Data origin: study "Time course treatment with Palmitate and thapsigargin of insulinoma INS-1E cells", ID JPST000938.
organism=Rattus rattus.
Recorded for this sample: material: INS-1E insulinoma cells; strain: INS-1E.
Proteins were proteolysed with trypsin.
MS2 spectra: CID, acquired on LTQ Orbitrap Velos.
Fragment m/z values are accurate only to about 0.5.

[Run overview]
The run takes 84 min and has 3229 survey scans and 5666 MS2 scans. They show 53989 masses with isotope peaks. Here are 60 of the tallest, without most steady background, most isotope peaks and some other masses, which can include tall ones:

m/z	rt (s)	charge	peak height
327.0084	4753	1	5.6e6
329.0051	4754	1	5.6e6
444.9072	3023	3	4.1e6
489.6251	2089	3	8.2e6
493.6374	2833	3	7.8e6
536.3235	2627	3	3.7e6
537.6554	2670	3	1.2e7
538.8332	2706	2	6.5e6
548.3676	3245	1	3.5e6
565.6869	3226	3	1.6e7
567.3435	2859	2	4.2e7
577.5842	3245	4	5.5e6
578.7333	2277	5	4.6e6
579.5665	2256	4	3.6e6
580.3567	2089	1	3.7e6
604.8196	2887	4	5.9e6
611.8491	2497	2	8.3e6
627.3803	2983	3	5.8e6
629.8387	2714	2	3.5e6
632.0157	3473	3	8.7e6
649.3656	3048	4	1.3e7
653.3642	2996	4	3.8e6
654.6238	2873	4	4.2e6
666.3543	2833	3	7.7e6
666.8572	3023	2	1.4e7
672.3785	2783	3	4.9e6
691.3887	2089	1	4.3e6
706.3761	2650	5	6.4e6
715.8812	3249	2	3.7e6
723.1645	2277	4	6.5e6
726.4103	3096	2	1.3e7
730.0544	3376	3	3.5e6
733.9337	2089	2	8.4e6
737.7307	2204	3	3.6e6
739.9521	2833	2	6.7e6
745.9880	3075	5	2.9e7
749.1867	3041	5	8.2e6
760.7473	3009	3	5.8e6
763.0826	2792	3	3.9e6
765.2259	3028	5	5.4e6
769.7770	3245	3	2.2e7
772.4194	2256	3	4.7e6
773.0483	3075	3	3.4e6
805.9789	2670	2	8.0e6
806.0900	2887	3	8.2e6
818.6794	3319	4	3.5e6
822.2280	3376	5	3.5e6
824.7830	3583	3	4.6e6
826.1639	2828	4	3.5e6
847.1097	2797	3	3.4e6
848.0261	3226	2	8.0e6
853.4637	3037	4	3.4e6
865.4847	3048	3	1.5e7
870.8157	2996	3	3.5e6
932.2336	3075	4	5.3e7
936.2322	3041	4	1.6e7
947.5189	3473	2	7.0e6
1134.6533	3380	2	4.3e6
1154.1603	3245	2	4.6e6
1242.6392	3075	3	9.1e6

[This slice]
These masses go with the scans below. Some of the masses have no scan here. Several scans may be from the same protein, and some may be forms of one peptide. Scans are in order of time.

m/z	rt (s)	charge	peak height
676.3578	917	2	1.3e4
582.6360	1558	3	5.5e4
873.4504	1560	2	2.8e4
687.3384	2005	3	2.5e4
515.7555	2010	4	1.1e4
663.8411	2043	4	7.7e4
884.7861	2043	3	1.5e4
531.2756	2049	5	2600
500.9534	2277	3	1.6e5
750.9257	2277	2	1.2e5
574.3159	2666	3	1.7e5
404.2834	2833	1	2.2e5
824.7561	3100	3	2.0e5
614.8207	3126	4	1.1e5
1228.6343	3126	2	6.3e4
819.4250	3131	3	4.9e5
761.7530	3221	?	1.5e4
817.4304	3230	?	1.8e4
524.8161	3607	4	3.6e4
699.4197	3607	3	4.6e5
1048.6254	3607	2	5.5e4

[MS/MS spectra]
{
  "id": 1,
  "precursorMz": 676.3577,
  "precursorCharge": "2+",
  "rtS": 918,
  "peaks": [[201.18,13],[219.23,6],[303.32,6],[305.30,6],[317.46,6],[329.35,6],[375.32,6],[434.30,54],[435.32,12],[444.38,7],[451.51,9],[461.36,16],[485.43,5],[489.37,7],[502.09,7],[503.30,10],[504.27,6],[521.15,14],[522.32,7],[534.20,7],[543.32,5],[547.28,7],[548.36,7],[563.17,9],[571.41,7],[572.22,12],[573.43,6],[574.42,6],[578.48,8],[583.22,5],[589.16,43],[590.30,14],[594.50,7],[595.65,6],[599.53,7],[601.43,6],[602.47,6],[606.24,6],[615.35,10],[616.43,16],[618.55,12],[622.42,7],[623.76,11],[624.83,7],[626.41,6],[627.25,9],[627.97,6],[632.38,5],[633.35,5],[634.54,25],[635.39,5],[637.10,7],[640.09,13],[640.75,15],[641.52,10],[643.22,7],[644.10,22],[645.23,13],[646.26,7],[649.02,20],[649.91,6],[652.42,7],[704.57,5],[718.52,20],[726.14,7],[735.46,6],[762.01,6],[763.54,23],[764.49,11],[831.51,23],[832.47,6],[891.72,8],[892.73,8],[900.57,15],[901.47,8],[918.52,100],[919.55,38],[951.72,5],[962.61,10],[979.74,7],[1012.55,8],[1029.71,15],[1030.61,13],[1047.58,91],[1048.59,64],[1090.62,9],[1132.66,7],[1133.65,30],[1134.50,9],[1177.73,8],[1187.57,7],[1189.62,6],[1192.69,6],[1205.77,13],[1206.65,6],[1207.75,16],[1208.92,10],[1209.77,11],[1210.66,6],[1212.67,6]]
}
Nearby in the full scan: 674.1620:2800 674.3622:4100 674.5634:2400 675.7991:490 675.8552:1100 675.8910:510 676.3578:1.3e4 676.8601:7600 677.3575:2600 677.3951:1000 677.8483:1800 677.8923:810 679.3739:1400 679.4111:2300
Proposed sequence: (+304.21)-ESLEQAQSR, probability 99%
Labelled peaks: [(918.52, "y8"), (434.30, "b1"), (589.16, "y5"), (919.55, "y8 13C"), (634.54, "b3"), (831.51, "y7"), (763.54, "b4"), (718.52, "y6"), (461.36, "y4"), (616.43, "b3-H2O"), (900.57, "y8-H2O"), (590.30, "y5 13C"), (521.15, "b2"), (435.32, "b1 13C"), (764.49, "b4 13C"), (962.61, "b6"), (503.30, "b2-H2O"), (1090.62, "b7"), (901.47, "y8-H2O 13C"), (1177.73, "b8"), (891.72, "b5"), (571.41, "y5-H2O"), (444.38, "y4-NH3"), (832.47, "y7 13C"), (635.39, "b3 13C")]

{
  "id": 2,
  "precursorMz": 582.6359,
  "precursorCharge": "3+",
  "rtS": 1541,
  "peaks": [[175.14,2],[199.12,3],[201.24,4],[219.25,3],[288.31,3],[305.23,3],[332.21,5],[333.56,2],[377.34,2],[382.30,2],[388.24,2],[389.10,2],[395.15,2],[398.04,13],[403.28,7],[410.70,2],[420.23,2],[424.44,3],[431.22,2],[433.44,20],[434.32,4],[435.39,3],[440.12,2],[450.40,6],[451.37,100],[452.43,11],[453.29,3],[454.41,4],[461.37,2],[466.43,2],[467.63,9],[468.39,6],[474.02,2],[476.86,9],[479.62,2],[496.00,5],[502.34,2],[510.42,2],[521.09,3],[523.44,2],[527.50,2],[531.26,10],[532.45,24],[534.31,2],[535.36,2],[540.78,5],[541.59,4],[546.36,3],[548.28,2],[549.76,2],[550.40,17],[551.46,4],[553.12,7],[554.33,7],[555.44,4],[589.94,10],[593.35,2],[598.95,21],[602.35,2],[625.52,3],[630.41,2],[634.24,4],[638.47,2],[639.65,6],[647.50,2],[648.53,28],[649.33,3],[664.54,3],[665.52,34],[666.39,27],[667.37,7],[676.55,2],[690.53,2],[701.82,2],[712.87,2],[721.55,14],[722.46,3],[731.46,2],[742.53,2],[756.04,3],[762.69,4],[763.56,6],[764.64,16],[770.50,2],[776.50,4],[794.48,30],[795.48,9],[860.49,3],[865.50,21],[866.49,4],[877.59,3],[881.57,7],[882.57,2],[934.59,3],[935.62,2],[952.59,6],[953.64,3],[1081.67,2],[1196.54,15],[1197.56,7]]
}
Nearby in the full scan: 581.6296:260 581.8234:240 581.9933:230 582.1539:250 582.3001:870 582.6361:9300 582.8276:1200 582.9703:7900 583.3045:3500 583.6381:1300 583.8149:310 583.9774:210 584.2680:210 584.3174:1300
Proposed sequence: (+42.01)-SHQTGIQASEDVK(+304.21), probability 99%
Labelled peaks: [(451.37, "y1"), (665.52, "y3"), (794.48, "y4"), (648.53, "b12^2+"), (865.50, "b8"), (598.95, "b11^2+"), (433.44, "b8^2+"), (550.40, "y2"), (1196.54, "b11"), (398.04, "b7^2+ or y4^2+"), (452.43, "y1 13C"), (589.94, "b11-H2O^2+"), (476.86, "y6^2+ or b9^2+"), (795.48, "y4 13C"), (1197.56, "b11 13C"), (881.57, "y5"), (866.49, "b8 13C"), (551.46, "y2 13C"), (535.36, "b5-H2O"), (395.15, "b3"), (882.57, "y5 13C")]

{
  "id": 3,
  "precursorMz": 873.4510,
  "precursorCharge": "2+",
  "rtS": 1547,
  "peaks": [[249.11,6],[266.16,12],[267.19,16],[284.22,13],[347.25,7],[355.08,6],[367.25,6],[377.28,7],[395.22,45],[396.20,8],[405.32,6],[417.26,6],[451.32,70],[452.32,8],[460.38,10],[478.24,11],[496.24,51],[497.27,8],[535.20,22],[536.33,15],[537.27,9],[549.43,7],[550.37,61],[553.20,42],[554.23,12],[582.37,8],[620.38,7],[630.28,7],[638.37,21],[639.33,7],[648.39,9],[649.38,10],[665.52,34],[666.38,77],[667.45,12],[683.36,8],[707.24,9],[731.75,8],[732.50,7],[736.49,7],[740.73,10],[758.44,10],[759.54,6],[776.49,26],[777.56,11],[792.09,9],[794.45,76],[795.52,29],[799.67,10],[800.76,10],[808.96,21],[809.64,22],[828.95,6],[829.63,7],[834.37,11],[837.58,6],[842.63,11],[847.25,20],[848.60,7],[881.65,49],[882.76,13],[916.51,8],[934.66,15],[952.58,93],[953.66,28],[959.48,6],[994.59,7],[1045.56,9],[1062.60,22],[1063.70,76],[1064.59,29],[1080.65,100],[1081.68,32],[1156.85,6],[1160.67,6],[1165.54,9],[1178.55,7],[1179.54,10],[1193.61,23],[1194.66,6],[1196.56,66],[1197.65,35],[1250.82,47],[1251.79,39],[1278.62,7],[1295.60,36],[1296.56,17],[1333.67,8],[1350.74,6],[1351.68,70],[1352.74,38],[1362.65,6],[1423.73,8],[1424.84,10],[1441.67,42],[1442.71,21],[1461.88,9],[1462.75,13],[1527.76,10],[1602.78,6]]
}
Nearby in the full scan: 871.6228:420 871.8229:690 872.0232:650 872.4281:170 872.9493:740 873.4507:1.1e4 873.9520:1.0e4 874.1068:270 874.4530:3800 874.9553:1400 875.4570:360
The same neutral mass as scan 2, at another charge and at about the same time. The peaks in common include scan 2's b3, b11, y1, y2, y3 and y5.
Proposed sequence: (+42.01)-SHQTGIQASEDVK(+304.21), probability 99%
Labelled peaks: [(1080.65, "y7"), (952.58, "y6"), (666.38, "b6"), (794.45, "y4 or b7"), (451.32, "y1"), (1351.68, "y10"), (1196.56, "b11"), (550.37, "y2"), (496.24, "b4"), (881.65, "y5"), (1250.82, "y9"), (395.22, "b3"), (553.20, "b5"), (1251.79, "y9 13C"), (1352.74, "y10 13C"), (1295.60, "b12"), (1197.65, "b11 13C"), (665.52, "y3"), (1081.68, "y7 13C"), (953.66, "y6 13C"), (776.49, "b7-H2O or y4-H2O"), (1193.61, "y8"), (535.20, "b5-H2O"), (1062.60, "y7-H2O"), (808.96, "y12^2+"), (638.37, "a6"), (1296.56, "b12 13C"), (267.19, "b2"), (934.66, "y6-H2O or b9-H2O"), (1462.75, "y11-NH3"), (882.76, "y5 13C"), (554.23, "b5 13C"), (667.45, "b6 13C"), (478.24, "b4-H2O"), (1179.54, "b11-NH3"), (649.38, "b6-NH3"), (740.73, "y11^2+"), (1461.88, "y11-H2O"), (497.27, "b4 13C"), (396.20, "b3 13C"), (452.32, "y1 13C"), (848.60, "b8-NH3"), (377.28, "b3-H2O"), (1278.62, "b12-NH3"), (1178.55, "b11-H2O"), (367.25, "a3"), (837.58, "a8"), (249.11, "b2-H2O"), (1194.66, "y8 13C")]

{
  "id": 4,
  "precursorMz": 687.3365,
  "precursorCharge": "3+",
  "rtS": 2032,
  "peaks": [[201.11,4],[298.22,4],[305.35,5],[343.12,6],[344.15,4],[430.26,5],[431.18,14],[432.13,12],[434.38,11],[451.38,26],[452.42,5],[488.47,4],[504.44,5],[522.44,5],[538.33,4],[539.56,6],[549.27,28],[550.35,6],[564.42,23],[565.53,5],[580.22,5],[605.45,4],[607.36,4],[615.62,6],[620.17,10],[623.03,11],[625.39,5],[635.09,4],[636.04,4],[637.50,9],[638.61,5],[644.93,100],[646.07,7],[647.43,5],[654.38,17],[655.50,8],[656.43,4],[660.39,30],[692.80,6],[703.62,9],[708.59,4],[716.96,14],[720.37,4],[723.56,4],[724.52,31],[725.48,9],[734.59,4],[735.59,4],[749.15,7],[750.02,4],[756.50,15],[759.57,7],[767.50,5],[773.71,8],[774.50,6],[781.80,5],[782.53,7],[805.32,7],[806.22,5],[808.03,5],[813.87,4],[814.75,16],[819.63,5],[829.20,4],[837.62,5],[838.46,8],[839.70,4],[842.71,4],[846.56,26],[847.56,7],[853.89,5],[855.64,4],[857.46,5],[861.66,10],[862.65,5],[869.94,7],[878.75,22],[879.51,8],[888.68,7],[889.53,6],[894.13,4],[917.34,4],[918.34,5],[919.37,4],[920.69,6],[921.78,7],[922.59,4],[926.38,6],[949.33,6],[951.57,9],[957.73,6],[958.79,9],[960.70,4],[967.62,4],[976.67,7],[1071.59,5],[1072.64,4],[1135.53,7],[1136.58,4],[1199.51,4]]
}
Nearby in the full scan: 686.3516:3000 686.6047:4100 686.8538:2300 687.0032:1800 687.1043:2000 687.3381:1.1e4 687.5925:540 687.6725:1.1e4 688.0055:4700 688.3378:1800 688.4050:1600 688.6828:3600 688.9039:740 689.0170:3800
Proposed sequence: (+304.21)-EDAM(+15.99)AM(+15.99)VDHC(+57.02)LK(+304.21), probability 99%
Labelled peaks: [(724.52, "y3"), (549.27, "b2"), (451.38, "y1"), (564.42, "y2"), (756.50, "y10^2+"), (431.18, "y4^2+"), (434.38, "b1 or y1-NH3"), (620.17, "b3"), (861.66, "y4"), (725.48, "y3 13C"), (838.46, "b5"), (976.67, "y5"), (550.35, "b2 13C"), (452.42, "y1 13C"), (565.53, "y2 13C"), (767.50, "b4"), (862.65, "y4 13C"), (1199.51, "b8")]

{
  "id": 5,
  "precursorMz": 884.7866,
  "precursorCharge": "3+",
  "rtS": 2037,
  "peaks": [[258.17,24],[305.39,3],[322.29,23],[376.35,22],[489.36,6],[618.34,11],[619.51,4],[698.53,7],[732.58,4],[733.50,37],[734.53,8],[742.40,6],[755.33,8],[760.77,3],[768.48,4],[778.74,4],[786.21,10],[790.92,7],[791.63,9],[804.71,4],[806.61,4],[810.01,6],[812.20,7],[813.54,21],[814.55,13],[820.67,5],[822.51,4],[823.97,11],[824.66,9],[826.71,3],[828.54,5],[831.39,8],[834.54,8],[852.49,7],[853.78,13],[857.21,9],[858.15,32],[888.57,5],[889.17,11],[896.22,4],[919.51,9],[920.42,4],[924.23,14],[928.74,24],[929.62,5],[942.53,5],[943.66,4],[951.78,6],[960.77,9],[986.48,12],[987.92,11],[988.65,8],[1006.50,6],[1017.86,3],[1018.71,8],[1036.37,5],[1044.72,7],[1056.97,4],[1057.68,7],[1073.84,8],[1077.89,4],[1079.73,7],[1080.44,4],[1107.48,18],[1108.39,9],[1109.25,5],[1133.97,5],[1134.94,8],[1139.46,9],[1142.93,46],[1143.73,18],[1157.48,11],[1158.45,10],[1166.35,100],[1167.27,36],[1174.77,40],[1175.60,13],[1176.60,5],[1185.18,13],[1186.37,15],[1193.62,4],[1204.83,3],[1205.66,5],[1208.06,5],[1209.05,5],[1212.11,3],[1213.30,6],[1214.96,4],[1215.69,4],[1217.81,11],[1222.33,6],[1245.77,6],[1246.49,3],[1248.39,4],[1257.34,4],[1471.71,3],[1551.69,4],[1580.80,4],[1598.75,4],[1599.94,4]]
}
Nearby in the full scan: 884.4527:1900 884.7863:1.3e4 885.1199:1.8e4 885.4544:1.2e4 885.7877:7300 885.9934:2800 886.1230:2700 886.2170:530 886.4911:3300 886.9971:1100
Proposed sequence: (+304.21)-ALEDETK(+304.21)NHEAQIQDM(+15.99)R, probability 99%
Labelled peaks: [(1166.35, "b15^2+"), (733.50, "b4"), (322.29, "y2"), (376.35, "b1"), (924.23, "b11^2+"), (987.92, "b12^2+"), (618.34, "b3"), (823.97, "b9^2+"), (960.77, "y13^2+"), (1139.46, "y16^2+"), (755.33, "b8^2+"), (834.54, "a5"), (734.53, "b4 13C"), (1044.72, "b13^2+"), (698.53, "b7^2+"), (489.36, "b2"), (1006.50, "y8"), (888.57, "b10^2+"), (806.61, "y6"), (896.22, "y12^2+"), (619.51, "b3 13C")]

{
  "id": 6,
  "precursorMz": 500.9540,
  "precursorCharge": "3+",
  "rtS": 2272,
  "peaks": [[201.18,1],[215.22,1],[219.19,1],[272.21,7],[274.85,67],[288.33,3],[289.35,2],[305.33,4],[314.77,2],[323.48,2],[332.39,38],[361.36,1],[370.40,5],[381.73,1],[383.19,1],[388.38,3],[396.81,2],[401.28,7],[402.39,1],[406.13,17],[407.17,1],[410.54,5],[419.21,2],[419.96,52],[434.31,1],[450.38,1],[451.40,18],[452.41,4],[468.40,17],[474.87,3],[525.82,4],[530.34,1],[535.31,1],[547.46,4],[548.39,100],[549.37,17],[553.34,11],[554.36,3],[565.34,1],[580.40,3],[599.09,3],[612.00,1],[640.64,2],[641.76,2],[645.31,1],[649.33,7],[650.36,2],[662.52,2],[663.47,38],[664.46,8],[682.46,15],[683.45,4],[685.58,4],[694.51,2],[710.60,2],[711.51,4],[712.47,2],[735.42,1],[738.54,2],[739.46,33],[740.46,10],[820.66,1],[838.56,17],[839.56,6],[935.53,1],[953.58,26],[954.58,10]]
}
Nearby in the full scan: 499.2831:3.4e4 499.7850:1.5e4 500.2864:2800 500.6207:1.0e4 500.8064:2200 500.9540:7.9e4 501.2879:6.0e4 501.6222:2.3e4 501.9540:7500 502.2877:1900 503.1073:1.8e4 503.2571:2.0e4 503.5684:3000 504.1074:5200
Proposed sequence: (+304.21)-TFEGVDPK(+304.21), probability 99%
Labelled peaks: [(548.39, "y2"), (274.85, "y2^2+"), (419.96, "b5^2+"), (663.47, "y3"), (332.39, "y3^2+"), (739.46, "b4"), (953.58, "b6"), (451.40, "y1"), (838.56, "b5"), (468.40, "b6-H2O^2+"), (549.37, "y2 13C"), (682.46, "b3"), (553.34, "b2"), (954.58, "b6 13C"), (740.46, "b4 13C"), (401.28, "y5-H2O^2+"), (839.56, "b5 13C"), (370.40, "b4^2+"), (410.54, "y5^2+"), (683.45, "b3 13C"), (525.82, "b7^2+"), (452.41, "y1 13C"), (474.87, "y6^2+"), (554.36, "b2 13C")]

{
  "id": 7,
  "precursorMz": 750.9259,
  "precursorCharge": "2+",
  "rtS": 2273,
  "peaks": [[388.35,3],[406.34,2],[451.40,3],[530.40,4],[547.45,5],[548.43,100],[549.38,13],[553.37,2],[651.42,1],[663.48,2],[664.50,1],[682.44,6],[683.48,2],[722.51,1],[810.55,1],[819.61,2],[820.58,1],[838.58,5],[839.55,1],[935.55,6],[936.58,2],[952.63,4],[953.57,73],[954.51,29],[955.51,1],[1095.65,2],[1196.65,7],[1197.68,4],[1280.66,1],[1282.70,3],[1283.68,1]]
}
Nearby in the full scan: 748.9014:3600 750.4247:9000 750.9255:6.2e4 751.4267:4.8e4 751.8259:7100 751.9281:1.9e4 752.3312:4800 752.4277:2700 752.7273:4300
The same neutral mass as scan 6, at another charge and at about the same time. The peaks in common include that scan's b2, b3, b5, b6, y1, y2 and y3.
Proposed sequence: (+304.21)-TFEGVDPK(+304.21), probability 99%
Labelled peaks: [(548.43, "y2"), (953.57, "b6"), (954.51, "b6 13C"), (549.38, "y2 13C"), (682.44, "b3"), (935.55, "b6-H2O"), (838.58, "b5"), (530.40, "y2-H2O"), (451.40, "y1"), (819.61, "y5"), (553.37, "b2"), (663.48, "y3"), (683.48, "b3 13C"), (406.34, "b1"), (839.55, "b5 13C")]

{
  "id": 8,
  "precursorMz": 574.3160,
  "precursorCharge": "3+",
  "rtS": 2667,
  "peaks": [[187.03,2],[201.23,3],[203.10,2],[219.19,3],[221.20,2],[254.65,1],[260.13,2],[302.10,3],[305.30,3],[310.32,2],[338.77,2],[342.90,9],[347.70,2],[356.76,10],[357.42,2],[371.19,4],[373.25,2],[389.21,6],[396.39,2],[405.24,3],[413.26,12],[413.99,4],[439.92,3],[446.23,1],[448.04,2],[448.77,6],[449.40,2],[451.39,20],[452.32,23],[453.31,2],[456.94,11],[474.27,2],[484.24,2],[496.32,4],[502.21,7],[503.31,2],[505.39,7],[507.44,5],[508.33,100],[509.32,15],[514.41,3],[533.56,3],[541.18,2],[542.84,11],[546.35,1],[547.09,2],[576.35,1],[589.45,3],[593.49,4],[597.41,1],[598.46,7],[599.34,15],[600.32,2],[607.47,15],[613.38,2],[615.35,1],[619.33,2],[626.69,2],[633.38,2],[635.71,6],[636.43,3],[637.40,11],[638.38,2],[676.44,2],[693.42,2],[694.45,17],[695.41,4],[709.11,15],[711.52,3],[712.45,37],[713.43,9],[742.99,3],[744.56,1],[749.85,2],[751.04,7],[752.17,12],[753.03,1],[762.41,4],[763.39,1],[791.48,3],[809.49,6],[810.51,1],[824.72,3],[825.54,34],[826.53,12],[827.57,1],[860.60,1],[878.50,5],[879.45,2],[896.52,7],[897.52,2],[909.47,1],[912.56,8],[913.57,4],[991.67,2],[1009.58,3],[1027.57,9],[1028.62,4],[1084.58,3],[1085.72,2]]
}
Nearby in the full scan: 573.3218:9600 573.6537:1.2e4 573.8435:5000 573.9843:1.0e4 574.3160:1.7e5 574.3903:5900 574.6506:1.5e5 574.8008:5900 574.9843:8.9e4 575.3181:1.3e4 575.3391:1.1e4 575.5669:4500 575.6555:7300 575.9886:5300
Proposed sequence: (+304.21)-M(+15.99)FILSDGEGK(+304.21), probability 99%
Labelled peaks: [(508.33, "y2"), (712.45, "b3"), (825.54, "b4"), (452.32, "b1"), (451.39, "y1"), (694.45, "y4"), (509.32, "y2 13C"), (599.34, "b2"), (607.47, "b8^2+"), (413.26, "b4^2+"), (826.53, "b4 13C"), (542.84, "b7^2+"), (637.40, "y3"), (456.94, "b5^2+"), (356.76, "b3^2+"), (713.43, "b3 13C"), (1027.57, "b6"), (912.56, "b5"), (896.52, "y6"), (448.77, "y6^2+"), (809.49, "y5"), (878.50, "y6-H2O"), (913.57, "b5 13C"), (695.41, "y4 13C"), (1028.62, "b6 13C"), (1084.58, "b7"), (514.41, "b6^2+"), (405.24, "y5^2+"), (791.48, "y5-H2O"), (453.31, "b1 13C"), (638.38, "y3 13C"), (600.32, "b2 13C"), (676.44, "y4-H2O"), (1085.72, "b7 13C"), (897.52, "y6 13C"), (879.45, "y6-H2O 13C"), (810.51, "y5 13C")]

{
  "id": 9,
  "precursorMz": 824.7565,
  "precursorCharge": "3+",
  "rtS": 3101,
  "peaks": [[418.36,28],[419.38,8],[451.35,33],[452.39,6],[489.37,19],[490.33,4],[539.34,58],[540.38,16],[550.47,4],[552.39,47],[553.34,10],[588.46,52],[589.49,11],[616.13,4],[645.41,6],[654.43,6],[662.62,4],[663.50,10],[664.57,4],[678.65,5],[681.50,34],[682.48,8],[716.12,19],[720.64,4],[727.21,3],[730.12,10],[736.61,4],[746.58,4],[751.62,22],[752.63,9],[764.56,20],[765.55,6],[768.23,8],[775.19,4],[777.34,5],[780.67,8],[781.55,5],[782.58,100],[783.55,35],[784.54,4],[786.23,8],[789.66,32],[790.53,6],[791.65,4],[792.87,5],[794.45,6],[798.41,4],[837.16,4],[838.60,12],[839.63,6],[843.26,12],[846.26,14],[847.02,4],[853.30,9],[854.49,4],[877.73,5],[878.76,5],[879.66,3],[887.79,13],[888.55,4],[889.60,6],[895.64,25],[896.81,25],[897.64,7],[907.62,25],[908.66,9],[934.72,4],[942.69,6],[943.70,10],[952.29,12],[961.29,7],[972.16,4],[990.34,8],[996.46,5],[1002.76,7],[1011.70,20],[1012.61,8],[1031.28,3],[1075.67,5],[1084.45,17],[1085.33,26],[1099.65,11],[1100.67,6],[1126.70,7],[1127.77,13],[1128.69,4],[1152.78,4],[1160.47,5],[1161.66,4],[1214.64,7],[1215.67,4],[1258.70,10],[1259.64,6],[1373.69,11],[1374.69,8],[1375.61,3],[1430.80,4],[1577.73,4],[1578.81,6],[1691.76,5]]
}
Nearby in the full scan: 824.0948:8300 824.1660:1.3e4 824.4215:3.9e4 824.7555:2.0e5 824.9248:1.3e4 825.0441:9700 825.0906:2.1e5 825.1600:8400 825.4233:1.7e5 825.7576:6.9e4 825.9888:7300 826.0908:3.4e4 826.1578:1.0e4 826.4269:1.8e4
Proposed sequence: (+304.21)-IAVYSC(+57.02)P(+15.99)FDGM(+15.99)ITETK(+304.21), probability 60%; none of these, probability 40%
Labelled peaks: [(782.58, "y4"), (588.46, "b3"), (552.39, "y2"), (783.55, "y4 13C"), (681.50, "y3"), (451.35, "y1"), (789.66, "b11^2+"), (418.36, "b1"), (896.81, "b13^2+"), (895.64, "y5"), (751.62, "b4"), (764.56, "y4-H2O"), (1011.70, "b15^2+"), (489.37, "b2"), (716.12, "b10^2+"), (846.26, "b12^2+"), (887.79, "b13-H2O^2+"), (838.60, "b5"), (952.29, "b14-H2O^2+"), (1099.65, "y7"), (589.49, "b3 13C"), (1373.69, "b9"), (553.34, "y2 13C"), (1258.70, "b8"), (663.50, "y3-H2O"), (752.63, "b4 13C"), (1374.69, "b9 13C"), (419.38, "b1 13C"), (682.48, "y3 13C"), (1214.64, "y8"), (1100.67, "y7 13C"), (1259.64, "b8 13C"), (452.39, "y1 13C"), (839.63, "b5 13C"), (664.57, "y3-H2O 13C"), (1577.73, "b11"), (550.47, "y7^2+"), (1430.80, "b10"), (1215.67, "y8 13C"), (490.33, "b2 13C")]

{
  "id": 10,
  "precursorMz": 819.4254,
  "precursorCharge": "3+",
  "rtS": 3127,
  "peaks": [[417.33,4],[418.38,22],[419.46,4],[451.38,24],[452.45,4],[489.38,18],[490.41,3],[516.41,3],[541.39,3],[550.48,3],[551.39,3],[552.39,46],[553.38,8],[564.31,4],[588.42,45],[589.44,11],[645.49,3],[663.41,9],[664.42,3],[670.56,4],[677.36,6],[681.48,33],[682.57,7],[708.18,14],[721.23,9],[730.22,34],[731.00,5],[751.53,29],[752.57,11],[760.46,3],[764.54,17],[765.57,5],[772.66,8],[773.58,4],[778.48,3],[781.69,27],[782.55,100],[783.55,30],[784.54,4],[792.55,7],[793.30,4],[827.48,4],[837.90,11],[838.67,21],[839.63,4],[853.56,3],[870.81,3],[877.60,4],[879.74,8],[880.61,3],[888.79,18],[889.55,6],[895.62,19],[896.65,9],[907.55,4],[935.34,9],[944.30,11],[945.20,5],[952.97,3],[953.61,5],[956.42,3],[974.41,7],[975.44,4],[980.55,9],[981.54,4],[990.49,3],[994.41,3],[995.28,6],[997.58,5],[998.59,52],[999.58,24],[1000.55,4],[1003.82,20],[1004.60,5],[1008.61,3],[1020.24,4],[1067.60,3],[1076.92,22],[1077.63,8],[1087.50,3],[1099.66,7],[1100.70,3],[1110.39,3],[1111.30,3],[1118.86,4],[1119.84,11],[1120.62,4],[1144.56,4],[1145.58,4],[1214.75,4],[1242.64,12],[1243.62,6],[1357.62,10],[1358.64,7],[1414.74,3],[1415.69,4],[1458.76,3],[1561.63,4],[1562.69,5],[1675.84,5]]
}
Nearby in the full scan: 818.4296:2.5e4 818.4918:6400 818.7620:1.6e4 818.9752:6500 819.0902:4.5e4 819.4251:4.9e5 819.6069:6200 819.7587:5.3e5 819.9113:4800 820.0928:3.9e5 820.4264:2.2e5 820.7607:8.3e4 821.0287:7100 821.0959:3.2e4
Proposed sequence: (+304.21)-IAVYSC(+57.02)PFDGM(+15.99)ITETK(+304.21), probability 99%
Labelled peaks: [(782.55, "y4"), (998.59, "b6"), (552.39, "y2"), (588.42, "b3"), (730.22, "y10^2+"), (681.48, "y3"), (783.55, "y4 13C"), (751.53, "b4"), (781.69, "b11^2+"), (451.38, "y1"), (999.58, "b6 13C"), (418.38, "b1"), (1003.82, "b15^2+"), (895.62, "y5"), (489.38, "b2"), (888.79, "b13^2+"), (764.54, "y4-H2O"), (708.18, "b10^2+"), (1242.64, "b8"), (944.30, "b14-H2O^2+"), (752.57, "b4 13C"), (837.90, "b12^2+"), (589.44, "b3 13C"), (1357.62, "b9"), (980.55, "b6-H2O"), (935.34, "y13^2+"), (896.65, "y5 13C"), (663.41, "y3-H2O"), (553.38, "y2 13C"), (1077.63, "b7-H2O"), (682.57, "y3 13C"), (1099.66, "y7"), (1358.64, "b9 13C"), (1243.62, "b8 13C"), (981.54, "b6-H2O 13C"), (452.45, "y1 13C"), (1214.75, "y8"), (1020.24, "y15^2+"), (419.46, "b1 13C"), (877.60, "y5-H2O"), (952.97, "b14^2+"), (853.56, "y12^2+"), (1414.74, "b10"), (1100.70, "y7 13C"), (1458.76, "y10"), (490.41, "b2 13C")]

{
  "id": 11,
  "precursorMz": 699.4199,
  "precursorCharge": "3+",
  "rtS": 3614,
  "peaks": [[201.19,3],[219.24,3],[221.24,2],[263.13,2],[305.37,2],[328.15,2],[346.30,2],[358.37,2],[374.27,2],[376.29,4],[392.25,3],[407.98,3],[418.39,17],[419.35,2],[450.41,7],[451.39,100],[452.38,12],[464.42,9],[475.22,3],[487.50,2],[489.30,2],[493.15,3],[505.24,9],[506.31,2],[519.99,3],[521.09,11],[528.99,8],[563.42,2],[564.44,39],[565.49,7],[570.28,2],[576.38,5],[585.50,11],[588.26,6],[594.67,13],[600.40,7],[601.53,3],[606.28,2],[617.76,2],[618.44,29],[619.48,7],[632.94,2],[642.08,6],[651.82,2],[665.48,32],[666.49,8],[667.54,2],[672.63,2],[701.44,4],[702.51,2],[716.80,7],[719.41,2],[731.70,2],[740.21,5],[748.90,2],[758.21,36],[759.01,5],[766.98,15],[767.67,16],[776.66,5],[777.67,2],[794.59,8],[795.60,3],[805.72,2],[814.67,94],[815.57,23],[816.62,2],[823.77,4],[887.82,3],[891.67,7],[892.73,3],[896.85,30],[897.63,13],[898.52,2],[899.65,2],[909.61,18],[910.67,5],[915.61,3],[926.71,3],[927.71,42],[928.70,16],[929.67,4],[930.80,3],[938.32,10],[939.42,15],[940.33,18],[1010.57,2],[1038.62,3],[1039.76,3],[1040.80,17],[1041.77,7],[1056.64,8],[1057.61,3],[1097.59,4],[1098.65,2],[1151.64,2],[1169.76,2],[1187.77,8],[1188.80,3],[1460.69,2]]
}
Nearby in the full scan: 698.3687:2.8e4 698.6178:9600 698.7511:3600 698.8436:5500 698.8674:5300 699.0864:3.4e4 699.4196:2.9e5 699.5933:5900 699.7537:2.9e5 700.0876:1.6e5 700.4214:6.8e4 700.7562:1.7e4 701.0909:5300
Proposed sequence: (+304.21)-ISLPVILM(+15.99)DETLK(+304.21), probability 99%
Labelled peaks: [(451.39, "y1"), (814.67, "b5 or b12-H2O^2+"), (927.71, "b6"), (564.44, "y2"), (758.21, "b11-H2O^2+"), (665.48, "y3"), (618.44, "b3"), (909.61, "y5"), (418.39, "b1"), (1040.80, "b7"), (928.70, "b6 13C"), (766.98, "b11^2+"), (594.67, "b8^2+"), (452.38, "y1 13C"), (521.09, "b7^2+"), (585.50, "y7^2+ or b8-H2O^2+"), (464.42, "b6^2+"), (1056.64, "y6"), (528.99, "y6^2+"), (1187.77, "b8"), (666.49, "y3 13C"), (794.59, "y4"), (565.49, "y2 13C"), (1041.77, "b7 13C"), (619.48, "b3 13C"), (600.40, "b3-H2O"), (891.67, "y5-H2O"), (642.08, "y8^2+"), (910.67, "y5 13C"), (740.21, "y10^2+"), (1038.62, "y6-H2O"), (795.60, "y4 13C"), (1057.61, "y6 13C"), (1188.80, "b8 13C"), (892.73, "y5-H2O 13C"), (601.53, "b3-H2O 13C"), (419.35, "b1 13C")]

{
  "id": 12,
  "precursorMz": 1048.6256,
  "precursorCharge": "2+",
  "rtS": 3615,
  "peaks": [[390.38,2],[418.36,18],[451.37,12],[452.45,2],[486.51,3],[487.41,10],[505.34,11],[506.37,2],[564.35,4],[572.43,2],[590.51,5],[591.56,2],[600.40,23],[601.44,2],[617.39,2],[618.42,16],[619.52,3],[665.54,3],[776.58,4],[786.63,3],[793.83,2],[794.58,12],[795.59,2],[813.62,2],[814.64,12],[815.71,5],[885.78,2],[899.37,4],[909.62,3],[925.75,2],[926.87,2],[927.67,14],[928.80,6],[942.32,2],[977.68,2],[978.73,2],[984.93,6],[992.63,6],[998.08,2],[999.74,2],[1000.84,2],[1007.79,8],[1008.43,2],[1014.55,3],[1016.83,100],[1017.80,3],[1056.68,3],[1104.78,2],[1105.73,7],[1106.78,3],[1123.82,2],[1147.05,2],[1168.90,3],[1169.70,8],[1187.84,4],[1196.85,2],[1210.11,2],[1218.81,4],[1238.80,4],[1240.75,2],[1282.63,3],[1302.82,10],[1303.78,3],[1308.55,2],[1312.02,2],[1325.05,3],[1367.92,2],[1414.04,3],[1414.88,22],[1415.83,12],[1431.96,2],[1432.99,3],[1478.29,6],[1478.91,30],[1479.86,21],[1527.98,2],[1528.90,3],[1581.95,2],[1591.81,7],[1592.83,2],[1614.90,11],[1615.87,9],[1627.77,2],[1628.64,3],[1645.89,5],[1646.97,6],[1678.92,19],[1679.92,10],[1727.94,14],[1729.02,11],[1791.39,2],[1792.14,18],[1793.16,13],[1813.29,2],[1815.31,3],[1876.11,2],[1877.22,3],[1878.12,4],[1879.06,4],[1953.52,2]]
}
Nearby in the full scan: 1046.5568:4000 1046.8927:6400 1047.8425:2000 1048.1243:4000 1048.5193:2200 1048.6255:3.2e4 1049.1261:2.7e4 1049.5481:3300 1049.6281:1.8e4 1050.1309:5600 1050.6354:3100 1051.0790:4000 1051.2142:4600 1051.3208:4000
The same neutral mass as scan 11, in a different charge state and at about the same time. Recurring here: scan 11's b3, b6, b8, y1, y2, y3, y4 and y6.
Proposed sequence: (+304.21)-ISLPVILM(+15.99)DETLK(+304.21), probability 99%
Labelled peaks: [(1478.91, "y10"), (600.40, "b3-H2O"), (1414.88, "b10-NH3"), (1479.86, "y10 13C"), (1678.92, "y12"), (418.36, "b1"), (618.42, "b3"), (927.67, "b6"), (1415.83, "b10-NH3 13C"), (794.58, "y4"), (814.64, "b5"), (451.37, "y1"), (505.34, "b2"), (487.41, "b2-H2O"), (1679.92, "y12 13C"), (1302.82, "b9"), (1169.70, "y7"), (1646.97, "b12 13C"), (928.80, "b6 13C"), (1645.89, "b12"), (590.51, "a3"), (815.71, "b5 13C"), (564.35, "y2"), (1187.84, "b8"), (776.58, "y4-H2O"), (1056.68, "y6"), (665.54, "y3"), (1303.78, "b9 13C"), (786.63, "a5"), (619.52, "b3 13C"), (452.45, "y1 13C"), (1431.96, "b10"), (795.59, "y4 13C"), (390.38, "a1"), (506.37, "b2 13C")]

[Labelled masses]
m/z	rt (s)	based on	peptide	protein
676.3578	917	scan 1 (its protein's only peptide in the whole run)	(+304.21)-ESLEQAQSR	Rapgef2 (rests on one peptide)
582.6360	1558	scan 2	(+42.01)-SHQTGIQASEDVK(+304.21)	Twf1
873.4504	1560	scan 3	(+42.01)-SHQTGIQASEDVK(+304.21)	Twf1
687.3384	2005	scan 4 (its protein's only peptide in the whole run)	(+304.21)-EDAM(+15.99)AM(+15.99)VDHC(+57.02)LK(+304.21)	Matr3 (rests on one peptide)
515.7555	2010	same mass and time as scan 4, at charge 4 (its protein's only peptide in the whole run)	(+304.21)-EDAM(+15.99)AM(+15.99)VDHC(+57.02)LK(+304.21)	Matr3 (rests on one peptide)
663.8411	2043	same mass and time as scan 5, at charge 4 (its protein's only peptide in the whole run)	(+304.21)-ALEDETK(+304.21)NHEAQIQDM(+15.99)R	Myh10 (rests on one peptide)
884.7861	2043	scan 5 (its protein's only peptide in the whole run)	(+304.21)-ALEDETK(+304.21)NHEAQIQDM(+15.99)R	Myh10 (rests on one peptide)
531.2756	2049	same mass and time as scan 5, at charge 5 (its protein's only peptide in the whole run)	(+304.21)-ALEDETK(+304.21)NHEAQIQDM(+15.99)R	Myh10 (rests on one peptide)
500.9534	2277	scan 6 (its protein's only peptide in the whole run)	(+304.21)-TFEGVDPK(+304.21)	Gdi2 (rests on one peptide)
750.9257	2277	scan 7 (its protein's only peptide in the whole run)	(+304.21)-TFEGVDPK(+304.21)	Gdi2 (rests on one peptide)
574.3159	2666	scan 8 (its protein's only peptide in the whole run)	(+304.21)-M(+15.99)FILSDGEGK(+304.21)	Rpa3 (rests on one peptide)
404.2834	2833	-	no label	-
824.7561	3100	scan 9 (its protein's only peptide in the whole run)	(+304.21)-IAVYSC(+57.02)P(+15.99)FDGM(+15.99)ITETK(+304.21) (uncertain)	Cct8, if the peptide is right (rests on one peptide)
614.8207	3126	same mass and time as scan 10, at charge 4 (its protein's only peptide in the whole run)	(+304.21)-IAVYSC(+57.02)PFDGM(+15.99)ITETK(+304.21)	Cct8 (rests on one peptide)
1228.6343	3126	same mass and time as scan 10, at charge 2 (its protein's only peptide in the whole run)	(+304.21)-IAVYSC(+57.02)PFDGM(+15.99)ITETK(+304.21)	Cct8 (rests on one peptide)
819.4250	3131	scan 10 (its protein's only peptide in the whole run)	(+304.21)-IAVYSC(+57.02)PFDGM(+15.99)ITETK(+304.21)	Cct8 (rests on one peptide)
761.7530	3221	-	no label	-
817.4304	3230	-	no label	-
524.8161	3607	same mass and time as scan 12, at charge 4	(+304.21)-ISLPVILM(+15.99)DETLK(+304.21)	Atp2a2
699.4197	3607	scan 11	(+304.21)-ISLPVILM(+15.99)DETLK(+304.21)	Atp2a2
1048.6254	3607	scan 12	(+304.21)-ISLPVILM(+15.99)DETLK(+304.21)	Atp2a2